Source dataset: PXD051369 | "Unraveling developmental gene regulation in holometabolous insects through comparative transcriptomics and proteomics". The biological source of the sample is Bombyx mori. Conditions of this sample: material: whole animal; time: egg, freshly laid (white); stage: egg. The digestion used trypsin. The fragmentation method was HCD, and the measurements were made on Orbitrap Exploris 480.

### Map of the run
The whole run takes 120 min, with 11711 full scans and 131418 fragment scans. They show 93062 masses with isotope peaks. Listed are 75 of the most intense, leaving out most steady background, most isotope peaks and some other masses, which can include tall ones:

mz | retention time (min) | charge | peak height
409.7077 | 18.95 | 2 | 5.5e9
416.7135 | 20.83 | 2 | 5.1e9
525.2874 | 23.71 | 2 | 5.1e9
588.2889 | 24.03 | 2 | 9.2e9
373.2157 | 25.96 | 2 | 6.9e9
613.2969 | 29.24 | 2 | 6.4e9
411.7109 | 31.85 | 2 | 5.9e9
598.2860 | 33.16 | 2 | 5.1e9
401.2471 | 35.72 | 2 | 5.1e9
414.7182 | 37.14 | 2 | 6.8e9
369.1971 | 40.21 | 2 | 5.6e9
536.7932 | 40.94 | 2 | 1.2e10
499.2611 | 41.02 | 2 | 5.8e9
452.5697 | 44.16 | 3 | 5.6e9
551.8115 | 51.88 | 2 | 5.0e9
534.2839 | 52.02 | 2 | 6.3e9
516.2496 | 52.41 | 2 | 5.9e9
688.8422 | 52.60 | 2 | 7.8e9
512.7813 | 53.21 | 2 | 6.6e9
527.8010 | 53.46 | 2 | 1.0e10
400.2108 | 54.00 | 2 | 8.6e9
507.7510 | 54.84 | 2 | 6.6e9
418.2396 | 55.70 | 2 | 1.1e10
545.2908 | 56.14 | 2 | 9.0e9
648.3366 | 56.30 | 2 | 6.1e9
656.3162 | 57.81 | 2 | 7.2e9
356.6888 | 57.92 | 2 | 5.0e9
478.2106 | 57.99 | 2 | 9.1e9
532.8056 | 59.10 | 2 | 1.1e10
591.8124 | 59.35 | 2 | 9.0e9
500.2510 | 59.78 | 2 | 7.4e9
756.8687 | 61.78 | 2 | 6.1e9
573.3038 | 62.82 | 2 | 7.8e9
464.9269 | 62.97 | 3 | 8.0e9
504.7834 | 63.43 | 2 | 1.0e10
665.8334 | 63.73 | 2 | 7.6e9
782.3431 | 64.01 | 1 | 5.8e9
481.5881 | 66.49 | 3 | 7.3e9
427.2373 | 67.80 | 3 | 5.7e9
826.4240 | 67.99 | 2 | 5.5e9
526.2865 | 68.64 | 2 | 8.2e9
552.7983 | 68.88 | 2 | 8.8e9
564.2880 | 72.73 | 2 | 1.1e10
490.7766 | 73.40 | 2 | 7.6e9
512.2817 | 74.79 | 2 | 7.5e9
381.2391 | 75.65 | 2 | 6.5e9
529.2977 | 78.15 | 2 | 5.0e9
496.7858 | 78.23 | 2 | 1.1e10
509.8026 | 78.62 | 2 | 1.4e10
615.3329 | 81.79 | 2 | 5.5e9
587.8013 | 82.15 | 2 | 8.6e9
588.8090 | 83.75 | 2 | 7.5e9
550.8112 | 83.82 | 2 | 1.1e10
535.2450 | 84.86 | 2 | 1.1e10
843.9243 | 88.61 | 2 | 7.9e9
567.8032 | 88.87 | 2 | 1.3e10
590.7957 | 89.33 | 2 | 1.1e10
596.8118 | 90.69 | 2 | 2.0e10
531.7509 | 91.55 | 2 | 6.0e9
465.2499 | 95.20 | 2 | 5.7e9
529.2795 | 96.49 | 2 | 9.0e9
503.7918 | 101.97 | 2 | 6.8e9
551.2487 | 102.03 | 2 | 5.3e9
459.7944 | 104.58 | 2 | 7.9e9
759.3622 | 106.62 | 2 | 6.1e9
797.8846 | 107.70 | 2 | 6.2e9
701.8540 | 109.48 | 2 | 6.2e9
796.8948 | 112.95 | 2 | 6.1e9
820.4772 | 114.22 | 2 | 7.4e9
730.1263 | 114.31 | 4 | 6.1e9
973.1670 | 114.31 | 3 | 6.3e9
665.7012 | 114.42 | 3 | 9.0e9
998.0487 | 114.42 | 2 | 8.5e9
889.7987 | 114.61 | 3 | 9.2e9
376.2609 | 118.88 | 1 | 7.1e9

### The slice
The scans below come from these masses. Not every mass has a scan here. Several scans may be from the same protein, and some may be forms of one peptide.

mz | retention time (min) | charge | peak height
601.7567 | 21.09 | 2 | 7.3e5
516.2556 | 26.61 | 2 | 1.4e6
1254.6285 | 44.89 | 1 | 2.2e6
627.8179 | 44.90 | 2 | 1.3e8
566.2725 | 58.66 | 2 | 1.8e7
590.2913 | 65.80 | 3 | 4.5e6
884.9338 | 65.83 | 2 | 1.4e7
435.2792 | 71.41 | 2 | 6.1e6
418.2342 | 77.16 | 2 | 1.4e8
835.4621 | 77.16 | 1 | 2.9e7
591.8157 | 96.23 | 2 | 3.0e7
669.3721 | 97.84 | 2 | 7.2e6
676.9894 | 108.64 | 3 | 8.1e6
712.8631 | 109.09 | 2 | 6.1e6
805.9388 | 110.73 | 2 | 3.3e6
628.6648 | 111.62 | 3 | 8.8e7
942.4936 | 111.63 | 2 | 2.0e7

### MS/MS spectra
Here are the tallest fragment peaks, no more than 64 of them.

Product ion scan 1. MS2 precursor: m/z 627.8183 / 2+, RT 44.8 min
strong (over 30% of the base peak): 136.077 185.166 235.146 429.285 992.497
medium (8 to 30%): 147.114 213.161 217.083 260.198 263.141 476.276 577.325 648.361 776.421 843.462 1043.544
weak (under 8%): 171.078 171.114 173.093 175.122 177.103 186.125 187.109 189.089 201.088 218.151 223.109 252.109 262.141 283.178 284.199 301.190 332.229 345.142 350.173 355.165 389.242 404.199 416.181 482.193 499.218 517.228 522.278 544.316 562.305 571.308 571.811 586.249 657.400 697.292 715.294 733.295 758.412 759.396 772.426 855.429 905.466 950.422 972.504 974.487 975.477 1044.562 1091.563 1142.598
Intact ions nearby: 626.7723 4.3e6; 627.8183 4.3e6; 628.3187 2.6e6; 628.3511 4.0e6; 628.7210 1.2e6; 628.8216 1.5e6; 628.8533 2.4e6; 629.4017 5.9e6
ID: YVSEQATSELK
P(correct): 0.99
Protein: Protein disulfide-isomerase (erp57, Q587N3)
Fragment assignments: 136.077 (immonium Y), 147.114 (y1), 171.078 (int. TS-H2O), 173.093 (int. AT), 187.109 (int. VS), 189.089 (int. TS), 217.083 (int. SE), 235.146 (a2), 260.198 (y2), 263.141 (b2), 345.142 (int. SEQ), 350.173 (b3), 389.242 (y3), 416.181 (int. SEQA), 476.276 (y4), 577.325 (y5), 648.361 (y6), 758.412 (y7-H2O), 759.396 (y7-NH3), 776.421 (y7), 905.466 (y8), 974.487 (y9-H2O), 975.477 (y9-NH3), 992.497 (y9), 1091.563 (y10)

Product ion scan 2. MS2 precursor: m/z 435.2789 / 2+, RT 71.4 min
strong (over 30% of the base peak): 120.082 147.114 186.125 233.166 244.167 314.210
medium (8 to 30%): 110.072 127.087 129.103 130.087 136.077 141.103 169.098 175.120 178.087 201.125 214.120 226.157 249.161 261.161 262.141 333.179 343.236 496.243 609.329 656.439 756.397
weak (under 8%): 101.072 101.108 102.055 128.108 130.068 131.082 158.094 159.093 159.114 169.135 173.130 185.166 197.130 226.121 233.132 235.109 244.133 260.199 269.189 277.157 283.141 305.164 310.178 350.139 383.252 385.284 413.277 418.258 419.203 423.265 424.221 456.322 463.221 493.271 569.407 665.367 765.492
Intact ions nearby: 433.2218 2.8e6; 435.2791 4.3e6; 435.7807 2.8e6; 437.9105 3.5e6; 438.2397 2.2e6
ID: NVSLLVPK
P(correct): 0.99
Protein: Carboxylic ester hydrolase (A0A8R2QV72)
Fragment assignments: 101.108 (immonium K), 129.103 (y1-H2O), 130.087 (y1-NH3), 147.114 (y1), 186.125 (a2), 214.120 (b2), 226.157 (y2-H2O), 244.167 (y2), 283.141 (b3-H2O), 314.210 (int. SLL), 343.236 (y3), 413.277 (int. VSLL), 456.322 (y4), 569.407 (y5), 656.439 (y6)

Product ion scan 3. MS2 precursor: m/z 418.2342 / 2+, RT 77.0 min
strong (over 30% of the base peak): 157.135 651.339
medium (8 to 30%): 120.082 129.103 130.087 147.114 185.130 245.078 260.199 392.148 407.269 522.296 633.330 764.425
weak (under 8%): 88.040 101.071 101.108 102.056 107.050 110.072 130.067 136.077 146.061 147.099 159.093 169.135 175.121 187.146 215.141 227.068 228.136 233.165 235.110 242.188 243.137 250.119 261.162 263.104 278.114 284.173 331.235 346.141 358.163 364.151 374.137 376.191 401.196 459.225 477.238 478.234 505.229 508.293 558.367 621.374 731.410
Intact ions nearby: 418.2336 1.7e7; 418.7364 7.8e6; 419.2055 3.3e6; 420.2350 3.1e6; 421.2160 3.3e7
ID: ALEDFIK
P(correct): 0.99
Protein: Protein disulfide-isomerase (erp57, Q587N3)
Fragment assignments: 88.040 (immonium D), 101.108 (immonium K), 102.056 (immonium E), 120.082 (immonium F), 129.103 (y1-H2O), 130.087 (y1-NH3), 147.114 (y1), 157.135 (a2), 185.130 (b2), 215.141 (int. LE-CO), 227.068 (int. ED-H2O), 233.165 (int. FI-CO), 235.110 (int. DF-CO), 242.188 (y2-H2O), 243.137 (int. LE), 245.078 (int. ED), 260.199 (y2), 261.162 (int. FI), 263.104 (int. DF), 358.163 (int. LED), 374.137 (int. EDF-H2O), 376.191 (int. DFI), 392.148 (int. EDF), 407.269 (y3), 505.229 (int. LEDF), 522.296 (y4), 633.330 (y5-H2O), 651.339 (y5), 764.425 (y6)

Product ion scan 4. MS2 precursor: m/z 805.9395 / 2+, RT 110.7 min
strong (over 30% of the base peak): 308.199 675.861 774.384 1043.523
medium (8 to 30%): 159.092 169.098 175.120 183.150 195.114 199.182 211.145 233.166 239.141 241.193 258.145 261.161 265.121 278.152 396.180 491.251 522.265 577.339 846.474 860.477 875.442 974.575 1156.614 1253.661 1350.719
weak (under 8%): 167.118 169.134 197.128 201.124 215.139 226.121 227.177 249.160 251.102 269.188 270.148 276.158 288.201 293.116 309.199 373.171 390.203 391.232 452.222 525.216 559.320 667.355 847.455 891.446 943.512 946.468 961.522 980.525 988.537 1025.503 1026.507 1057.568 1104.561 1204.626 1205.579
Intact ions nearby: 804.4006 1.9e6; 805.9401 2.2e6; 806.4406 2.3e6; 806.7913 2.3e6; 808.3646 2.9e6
ID: FLPPLPATPWTNEK
P(correct): 0.99
Protein: Carboxylic ester hydrolase (A0A8R2QV72)
Fragment assignments: 159.092 (immonium W), 167.118 (int. PP-CO), 169.098 (int. PA), 183.150 (int. LP-CO), 195.114 (int. PP), 211.145 (int. LP), 233.166 (a2), 258.145 (y2-H2O), 261.161 (b2), 270.148 (int. PAT), 276.158 (y2), 308.199 (int. LPP), 373.171 (y3-NH3), 390.203 (y3), 491.251 (y4), 522.265 (y9(2+)), 577.339 (int. PPLPAT), 667.355 (y12-NH3(2+)), 675.861 (y12(2+)), 774.384 (y6), 875.442 (y7), 946.468 (y8), 1025.503 (y9-H2O), 1026.507 (y9-NH3), 1043.523 (y9), 1156.614 (y10), 1253.661 (y11), 1350.719 (y12)

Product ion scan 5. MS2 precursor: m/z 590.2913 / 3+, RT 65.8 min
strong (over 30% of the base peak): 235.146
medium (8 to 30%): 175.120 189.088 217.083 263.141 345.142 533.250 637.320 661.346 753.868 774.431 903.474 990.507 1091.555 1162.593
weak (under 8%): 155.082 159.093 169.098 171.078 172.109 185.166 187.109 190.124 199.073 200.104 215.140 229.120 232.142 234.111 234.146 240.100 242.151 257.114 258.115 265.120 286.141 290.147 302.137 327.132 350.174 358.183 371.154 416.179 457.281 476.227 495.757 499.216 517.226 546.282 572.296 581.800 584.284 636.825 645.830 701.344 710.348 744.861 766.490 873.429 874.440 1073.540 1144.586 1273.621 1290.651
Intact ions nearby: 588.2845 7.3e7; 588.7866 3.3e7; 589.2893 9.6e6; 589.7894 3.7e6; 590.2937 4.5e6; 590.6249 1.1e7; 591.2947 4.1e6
Relative to scan 1, the neutral mass is about 514.23 Da heavier. Shared peaks include that scan's b2 and b3. Moved by the same mass: scan 1's y1 to 661.346 (y5 here), y2 to 774.431 (y6 here), y3 to 903.474 (y7 here), y4 to 990.507 (y8 here), y5 to 1091.555 (y9 here).
ID: YVSEQATSELKGWDR
P(correct): 0.99
Protein: Protein disulfide-isomerase (erp57, Q587N3)
Fragment assignments: 159.093 (immonium W), 169.098 (int. VS-H2O), 171.078 (int. TS-H2O), 172.109 (int. QA-CO), 175.120 (y1), 187.109 (int. VS), 189.088 (int. TS), 199.073 (int. SE-H2O), 200.104 (int. QA), 217.083 (int. SE), 235.146 (a2), 263.141 (b2), 290.147 (y2), 327.132 (int. SEQ-H2O), 345.142 (int. SEQ), 350.174 (b3), 416.179 (int. SEQA), 476.227 (y3), 495.757 (y8(2+)), 533.250 (y4), 546.282 (y9(2+)), 581.800 (y10(2+)), 584.284 (precursor-H2O(3+)), 636.825 (y11-H2O(2+)), 637.320 (y11-NH3(2+)), 645.830 (y11(2+)), 661.346 (y5), 701.344 (y12-H2O(2+)), 710.348 (y12(2+)), 744.861 (y13-H2O(2+)), 753.868 (y13(2+)), 774.431 (y6), 903.474 (y7), 990.507 (y8), 1073.540 (y9-H2O), 1091.555 (y9), 1144.586 (y10-H2O), 1162.593 (y10), 1273.621 (y11-NH3), 1290.651 (y11)

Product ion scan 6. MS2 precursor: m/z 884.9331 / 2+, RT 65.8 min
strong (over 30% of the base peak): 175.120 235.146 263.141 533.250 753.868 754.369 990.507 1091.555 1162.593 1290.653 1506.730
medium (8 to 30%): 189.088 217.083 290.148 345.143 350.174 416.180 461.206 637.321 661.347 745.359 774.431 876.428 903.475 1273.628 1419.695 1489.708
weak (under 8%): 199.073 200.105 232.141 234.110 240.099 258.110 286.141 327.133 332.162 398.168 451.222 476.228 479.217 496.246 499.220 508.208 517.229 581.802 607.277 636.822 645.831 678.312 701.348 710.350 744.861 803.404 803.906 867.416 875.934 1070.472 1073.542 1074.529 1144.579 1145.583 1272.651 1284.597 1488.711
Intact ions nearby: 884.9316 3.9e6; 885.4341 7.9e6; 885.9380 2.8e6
Same neutral mass as scan 5, in a different charge state and at about the same time. The peaks in common include scan 5's y8, y9, y10, y10(2+), y11, y11(2+), y12(2+) and y13(2+).
ID: YVSEQATSELKGWDR
P(correct): 0.99
Protein: Protein disulfide-isomerase (erp57, Q587N3)
Fragment assignments: 175.120 (y1), 189.088 (int. TS), 199.073 (int. SE-H2O), 200.105 (int. QA), 217.083 (int. SE), 235.146 (a2), 240.099 (int. EQ-H2O), 258.110 (int. EQ), 263.141 (b2), 290.148 (y2), 327.133 (int. SEQ-H2O), 332.162 (b3-H2O), 345.143 (int. SEQ), 350.174 (b3), 416.180 (int. SEQA), 451.222 (a4), 461.206 (b4-H2O), 476.228 (y3), 479.217 (b4), 533.250 (y4), 581.802 (y10(2+)), 607.277 (b5), 636.822 (y11-H2O(2+)), 637.321 (y11-NH3(2+)), 645.831 (y11(2+)), 661.347 (y5), 678.312 (b6), 701.348 (y12-H2O(2+)), 710.350 (y12(2+)), 744.861 (y13-H2O(2+)), 745.359 (y13-NH3(2+)), 753.868 (y13(2+)), 754.369 (y13(2+) M+1), 774.431 (y6), 803.404 (y14(2+)), 803.906 (y14(2+) M+1), 875.934 (precursor-H2O(2+)), 876.428 (precursor-NH3(2+)), 903.475 (y7), 990.507 (y8), 1073.542 (y9-H2O), 1074.529 (y9-NH3), 1091.555 (y9), 1144.579 (y10-H2O), 1145.583 (y10-H2O M+1), 1162.593 (y10), 1272.651 (y11-H2O), 1273.628 (y11-NH3), 1290.653 (y11), 1419.695 (y12), 1488.711 (y13-H2O), 1489.708 (y13-NH3), 1506.730 (y13)

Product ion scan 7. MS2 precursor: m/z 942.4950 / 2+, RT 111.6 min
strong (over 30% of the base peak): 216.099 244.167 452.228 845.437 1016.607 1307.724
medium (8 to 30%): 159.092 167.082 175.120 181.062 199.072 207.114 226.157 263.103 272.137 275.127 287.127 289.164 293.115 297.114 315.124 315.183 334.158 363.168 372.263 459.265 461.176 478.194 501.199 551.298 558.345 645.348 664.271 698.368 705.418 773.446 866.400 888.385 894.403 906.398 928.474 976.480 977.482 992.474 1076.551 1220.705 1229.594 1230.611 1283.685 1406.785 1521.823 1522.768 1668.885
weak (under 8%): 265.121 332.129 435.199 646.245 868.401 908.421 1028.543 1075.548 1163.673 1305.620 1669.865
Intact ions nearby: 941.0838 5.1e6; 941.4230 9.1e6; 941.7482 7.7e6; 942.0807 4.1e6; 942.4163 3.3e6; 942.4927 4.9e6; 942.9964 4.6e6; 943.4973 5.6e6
ID: SQFDVSGFPTIFWKPK
P(correct): 0.99
Protein: Protein disulfide-isomerase (erp57, Q587N3)
Fragment assignments: 159.092 (immonium W), 199.072 (b2-NH3), 216.099 (b2), 226.157 (y2-H2O), 244.167 (y2), 263.103 (int. FD), 315.183 (int. WK), 334.158 (int. FW), 363.168 (b3), 372.263 (y3), 459.265 (int. FPTI), 461.176 (b4-NH3), 478.194 (b4), 558.345 (y4), 645.348 (y11-H2O(2+)), 705.418 (y5), 868.401 (b8), 1016.607 (y8), 1163.673 (y9), 1220.705 (y10), 1307.724 (y11), 1406.785 (y12), 1521.823 (y13), 1668.885 (y14)

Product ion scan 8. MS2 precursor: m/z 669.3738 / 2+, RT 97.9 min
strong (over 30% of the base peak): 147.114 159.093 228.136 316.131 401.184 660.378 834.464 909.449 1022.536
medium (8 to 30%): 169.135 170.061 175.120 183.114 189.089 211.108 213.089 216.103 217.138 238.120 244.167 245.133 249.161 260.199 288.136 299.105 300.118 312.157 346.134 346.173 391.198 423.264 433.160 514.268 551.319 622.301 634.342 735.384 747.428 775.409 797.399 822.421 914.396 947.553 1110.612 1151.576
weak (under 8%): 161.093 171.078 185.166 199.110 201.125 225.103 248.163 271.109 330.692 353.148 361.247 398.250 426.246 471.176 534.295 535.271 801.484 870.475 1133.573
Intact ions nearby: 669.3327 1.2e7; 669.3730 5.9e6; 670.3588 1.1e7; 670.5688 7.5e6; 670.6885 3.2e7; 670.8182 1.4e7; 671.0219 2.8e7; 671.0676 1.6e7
ID: LNYLSIGSELTK
P(correct): 0.99
Protein: Carboxylic ester hydrolase (A0A8R2QV72)
Fragment assignments: 147.114 (y1), 211.108 (b2-NH3), 228.136 (b2), 248.163 (y2), 361.247 (y3), 391.198 (b3), 634.342 (y6), 660.378 (precursor-H2O(2+)), 747.428 (y7), 834.464 (y8), 947.553 (y9), 1110.612 (y10)
Another precursor seems to contribute: WEISSISWSSR (2+, m/z 669.33): 175.120 (y1), 316.131 (b2), 622.301 (y5), 735.384 (y6), 822.421 (y7), 909.449 (y8), 1022.536 (y9), 1151.576 (y10)

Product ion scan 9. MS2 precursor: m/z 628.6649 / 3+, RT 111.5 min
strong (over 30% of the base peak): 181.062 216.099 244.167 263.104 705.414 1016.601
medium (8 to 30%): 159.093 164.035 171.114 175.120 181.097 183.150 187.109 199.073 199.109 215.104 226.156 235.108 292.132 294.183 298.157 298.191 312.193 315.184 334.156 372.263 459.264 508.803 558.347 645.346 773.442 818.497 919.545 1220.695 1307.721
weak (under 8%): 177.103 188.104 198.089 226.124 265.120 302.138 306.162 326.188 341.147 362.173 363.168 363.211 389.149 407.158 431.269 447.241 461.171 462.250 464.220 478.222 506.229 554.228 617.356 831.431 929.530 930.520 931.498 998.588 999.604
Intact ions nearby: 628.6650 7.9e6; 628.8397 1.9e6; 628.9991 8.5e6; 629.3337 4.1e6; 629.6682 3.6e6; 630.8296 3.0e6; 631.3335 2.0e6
The same neutral mass as scan 7, at another charge and at about the same time. The peaks in common include scan 7's b3, y2, y3, y4, y5, y8, y10 and y11.
ID: SQFDVSGFPTIFWKPK
P(correct): 0.99
Protein: Protein disulfide-isomerase (erp57, Q587N3)
Fragment assignments: 159.093 (immonium W), 171.114 (int. PT-CO), 181.097 (int. PT-H2O), 187.109 (int. VS), 188.104 (a2), 198.089 (b2-H2O), 199.073 (b2-NH3), 199.109 (int. PT), 215.104 (int. DV), 216.099 (b2), 226.156 (y2-H2O), 235.108 (int. FD-CO), 244.167 (y2), 263.104 (int. FD), 292.132 (int. SGF), 294.183 (int. PTI-H2O), 302.138 (int. DVS), 306.162 (int. FW-CO), 312.193 (int. PTI), 315.184 (int. WK), 334.156 (int. FW), 362.173 (int. FDV), 363.168 (b3), 372.263 (y3), 447.241 (int. IFW), 459.264 (int. FPTI), 461.171 (b4-NH3), 462.250 (int. FWK), 508.803 (y8(2+)), 558.347 (y4), 645.346 (int. PTIFW), 705.414 (y5), 773.442 (int. PTIFWK), 818.497 (y6), 919.545 (y7), 998.588 (y8-H2O), 1016.601 (y8), 1220.695 (y10), 1307.721 (y11)

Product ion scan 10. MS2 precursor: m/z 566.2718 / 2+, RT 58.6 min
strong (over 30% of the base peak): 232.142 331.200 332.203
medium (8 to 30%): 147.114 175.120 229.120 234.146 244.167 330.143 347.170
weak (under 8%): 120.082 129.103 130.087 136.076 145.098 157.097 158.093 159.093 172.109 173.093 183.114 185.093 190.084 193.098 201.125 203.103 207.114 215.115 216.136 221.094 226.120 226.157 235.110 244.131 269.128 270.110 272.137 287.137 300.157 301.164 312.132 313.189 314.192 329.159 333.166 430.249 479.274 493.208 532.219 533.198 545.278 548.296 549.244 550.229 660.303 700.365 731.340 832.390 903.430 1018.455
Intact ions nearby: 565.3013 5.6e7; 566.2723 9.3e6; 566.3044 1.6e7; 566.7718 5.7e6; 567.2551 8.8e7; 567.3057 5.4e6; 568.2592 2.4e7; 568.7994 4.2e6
ID: IDATAN[Deamidated]DWPK
P(correct): 0.90
Protein: Protein disulfide-isomerase (erp57, Q587N3)
Fragment assignments: 129.103 (y1-H2O), 130.087 (y1-NH3), 147.114 (y1), 159.093 (immonium W), 201.125 (a2), 226.157 (y2-H2O), 229.120 (b2), 244.167 (y2), 300.157 (b3), 430.249 (y3), 545.278 (y4), 660.303 (y5), 731.340 (y6), 832.390 (y7), 903.430 (y8), 1018.455 (y9)

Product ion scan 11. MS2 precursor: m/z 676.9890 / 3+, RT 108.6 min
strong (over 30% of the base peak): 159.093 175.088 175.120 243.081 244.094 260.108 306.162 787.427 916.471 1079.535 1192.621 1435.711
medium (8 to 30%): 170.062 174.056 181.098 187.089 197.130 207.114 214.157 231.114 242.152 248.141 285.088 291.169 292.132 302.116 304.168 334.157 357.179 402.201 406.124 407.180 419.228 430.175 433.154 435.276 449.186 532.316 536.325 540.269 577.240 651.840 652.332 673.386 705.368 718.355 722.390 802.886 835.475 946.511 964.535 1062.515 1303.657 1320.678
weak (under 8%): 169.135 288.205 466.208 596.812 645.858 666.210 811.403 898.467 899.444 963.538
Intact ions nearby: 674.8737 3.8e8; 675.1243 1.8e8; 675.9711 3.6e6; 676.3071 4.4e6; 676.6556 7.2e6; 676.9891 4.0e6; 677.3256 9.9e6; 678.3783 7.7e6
ID: MQFWDQLYENHTFLR selected as M+1
P(correct): 0.99
Protein: Carboxylic ester hydrolase (A0A8R2QV72)
Fragment assignments: 159.093 (immonium W), 175.120 (y1), 214.157 (int. QL-CO), 242.152 (int. QL), 243.081 (b2-NH3), 244.094 (int. DQ), 260.108 (b2), 288.205 (y2), 302.116 (int. WD), 306.162 (int. FW-CO), 334.157 (int. FW), 357.179 (int. DQL), 407.180 (b3), 430.175 (int. WDQ), 435.276 (y3), 449.186 (int. FWD), 536.325 (y4), 540.269 (y8(2+)), 596.812 (y9(2+)), 651.840 (y10-H2O(2+)), 652.332 (y10-NH3(2+)), 673.386 (y5), 718.355 (y11(2+)), 787.427 (y6), 802.886 (y12-NH3(2+)), 811.403 (y12(2+)), 898.467 (y7-H2O), 899.444 (y7-NH3), 916.471 (y7), 1062.515 (y8-NH3), 1079.535 (y8), 1192.621 (y9), 1303.657 (y10-NH3), 1320.678 (y10), 1435.711 (y11)

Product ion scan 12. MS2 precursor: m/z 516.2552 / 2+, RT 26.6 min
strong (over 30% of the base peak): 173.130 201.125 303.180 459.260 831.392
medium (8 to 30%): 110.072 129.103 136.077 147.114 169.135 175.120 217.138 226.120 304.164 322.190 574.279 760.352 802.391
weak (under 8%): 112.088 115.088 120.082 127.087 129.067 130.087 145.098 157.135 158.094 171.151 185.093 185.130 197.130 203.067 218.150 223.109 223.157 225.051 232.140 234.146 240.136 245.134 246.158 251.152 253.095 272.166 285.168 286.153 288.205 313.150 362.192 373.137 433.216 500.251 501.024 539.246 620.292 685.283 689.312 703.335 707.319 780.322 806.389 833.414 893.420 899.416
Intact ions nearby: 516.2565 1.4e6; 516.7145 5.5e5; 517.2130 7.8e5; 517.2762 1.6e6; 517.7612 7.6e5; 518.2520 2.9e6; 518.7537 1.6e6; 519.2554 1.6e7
ID: SLAGEDPQSK
P(correct): 0.99
Protein: Carboxylic ester hydrolase (A0A8R2QV72)
Fragment assignments: 129.103 (y1-H2O), 130.087 (y1-NH3), 147.114 (y1), 173.130 (a2), 201.125 (b2), 234.146 (y2), 313.150 (int. PQS), 373.137 (int. AGED), 459.260 (y4), 703.335 (y6), 760.352 (y7), 831.392 (y8)

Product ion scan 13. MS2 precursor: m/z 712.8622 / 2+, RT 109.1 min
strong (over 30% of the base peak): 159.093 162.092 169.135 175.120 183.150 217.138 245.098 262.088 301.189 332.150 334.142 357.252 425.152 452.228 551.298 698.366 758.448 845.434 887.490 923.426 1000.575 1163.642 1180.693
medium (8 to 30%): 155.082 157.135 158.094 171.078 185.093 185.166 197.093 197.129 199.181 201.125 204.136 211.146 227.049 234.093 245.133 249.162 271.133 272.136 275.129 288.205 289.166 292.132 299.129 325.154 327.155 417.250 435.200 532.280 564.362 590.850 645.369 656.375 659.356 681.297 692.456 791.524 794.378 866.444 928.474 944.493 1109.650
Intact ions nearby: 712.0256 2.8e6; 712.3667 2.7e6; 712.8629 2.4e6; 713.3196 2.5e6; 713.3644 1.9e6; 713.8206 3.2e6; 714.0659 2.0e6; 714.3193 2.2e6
ID: TC[Carbamidomethyl]YIEIIDELR
P(correct): 0.99
Protein: Carboxylic ester hydrolase (A0A8R2QV72)
Fragment assignments: 158.094 (y1-NH3), 175.120 (y1), 234.093 (a2), 262.088 (b2), 288.205 (y2), 417.250 (y3), 425.152 (b3), 532.280 (y4), 645.369 (y5), 758.448 (y6), 887.490 (y7), 1000.575 (y8), 1163.642 (y9)

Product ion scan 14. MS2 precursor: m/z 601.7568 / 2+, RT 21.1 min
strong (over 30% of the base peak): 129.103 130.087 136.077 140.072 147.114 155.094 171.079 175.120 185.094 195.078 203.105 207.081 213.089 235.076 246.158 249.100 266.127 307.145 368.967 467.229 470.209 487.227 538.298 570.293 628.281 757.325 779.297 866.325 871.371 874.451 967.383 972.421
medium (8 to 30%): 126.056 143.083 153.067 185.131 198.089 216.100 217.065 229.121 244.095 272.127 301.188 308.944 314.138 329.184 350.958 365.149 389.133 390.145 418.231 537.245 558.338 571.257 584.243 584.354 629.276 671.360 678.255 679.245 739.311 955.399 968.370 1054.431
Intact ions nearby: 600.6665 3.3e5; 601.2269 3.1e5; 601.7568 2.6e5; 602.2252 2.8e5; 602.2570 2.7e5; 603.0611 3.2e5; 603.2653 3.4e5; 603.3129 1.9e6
ID: ETTNEGTYC[Carbamidomethyl]K
P(correct): 0.99
Protein: Carboxylic ester hydrolase (A0A8R2QV72)
Fragment assignments: 129.103 (y1-H2O), 130.087 (y1-NH3), 136.077 (immonium Y), 147.114 (y1), 203.105 (a2), 213.089 (b2-H2O), 307.145 (y2), 314.138 (b3-H2O), 470.209 (y3), 537.245 (y9(2+)), 571.257 (y4), 628.281 (y5), 739.311 (y6-H2O), 757.325 (y6), 871.371 (y7), 955.399 (y8-NH3), 972.421 (y8)

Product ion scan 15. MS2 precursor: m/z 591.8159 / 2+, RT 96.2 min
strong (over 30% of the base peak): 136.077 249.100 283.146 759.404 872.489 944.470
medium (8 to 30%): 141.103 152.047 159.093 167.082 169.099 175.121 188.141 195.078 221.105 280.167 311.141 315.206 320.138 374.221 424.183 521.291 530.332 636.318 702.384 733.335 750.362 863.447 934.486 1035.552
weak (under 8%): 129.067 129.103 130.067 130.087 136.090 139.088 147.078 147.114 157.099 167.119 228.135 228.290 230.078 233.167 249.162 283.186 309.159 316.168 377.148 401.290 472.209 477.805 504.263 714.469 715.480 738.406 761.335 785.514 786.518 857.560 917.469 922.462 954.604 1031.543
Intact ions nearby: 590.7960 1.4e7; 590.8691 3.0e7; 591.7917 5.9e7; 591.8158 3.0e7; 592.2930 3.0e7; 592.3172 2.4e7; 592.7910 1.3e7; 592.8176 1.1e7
ID: FYLGGDELLR
P(correct): 0.99
Protein: Carboxylic ester hydrolase (A0A8R2QV72)
Fragment assignments: 136.077 (immonium Y), 175.121 (y1), 228.135 (int. LGG), 230.078 (int. GGD), 283.146 (a2), 311.141 (b2), 401.290 (y3), 530.332 (y4), 702.384 (y6), 759.404 (y7), 872.489 (y8), 1035.552 (y9)

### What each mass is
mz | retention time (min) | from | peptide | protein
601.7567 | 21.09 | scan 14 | ETTNEGTYC[Carbamidomethyl]K | Carboxylic ester hydrolase (A0A8R2QV72)
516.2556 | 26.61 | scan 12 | SLAGEDPQSK | Carboxylic ester hydrolase (A0A8R2QV72)
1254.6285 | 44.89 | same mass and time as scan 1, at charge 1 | YVSEQATSELK | erp57
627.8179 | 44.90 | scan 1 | YVSEQATSELK | erp57
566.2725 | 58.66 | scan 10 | IDATAN[Deamidated]DWPK | erp57
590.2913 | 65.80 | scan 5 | YVSEQATSELKGWDR | erp57
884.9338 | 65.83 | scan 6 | YVSEQATSELKGWDR | erp57
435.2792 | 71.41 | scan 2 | NVSLLVPK | Carboxylic ester hydrolase (A0A8R2QV72)
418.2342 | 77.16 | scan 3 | ALEDFIK | erp57
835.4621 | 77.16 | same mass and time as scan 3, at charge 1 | ALEDFIK | erp57
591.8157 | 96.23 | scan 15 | FYLGGDELLR | Carboxylic ester hydrolase (A0A8R2QV72)
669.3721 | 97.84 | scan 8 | LNYLSIGSELTK | Carboxylic ester hydrolase (A0A8R2QV72)
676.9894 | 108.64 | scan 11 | MQFWDQLYENHTFLR selected as M+1 | Carboxylic ester hydrolase (A0A8R2QV72)
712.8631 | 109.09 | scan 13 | TC[Carbamidomethyl]YIEIIDELR | Carboxylic ester hydrolase (A0A8R2QV72)
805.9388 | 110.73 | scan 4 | FLPPLPATPWTNEK | Carboxylic ester hydrolase (A0A8R2QV72)
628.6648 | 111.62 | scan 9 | SQFDVSGFPTIFWKPK | erp57
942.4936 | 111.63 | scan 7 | SQFDVSGFPTIFWKPK | erp57

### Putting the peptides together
- Scans 1, 3, 5, 6, 7, 9 and 10: 5 peptides of Protein disulfide-isomerase (erp57, Q587N3). These scans cover residues 420-445 and 459-480 of its 491 residues.
- Scans 2, 4, 8, 11, 12, 13, 14 and 15: 8 peptides of Carboxylic ester hydrolase (A0A8R2QV72). These scans cover residues 24-33, 49-62, 245-255, 347-364, 373-382, 512-523 and 532-546 of its 558 residues.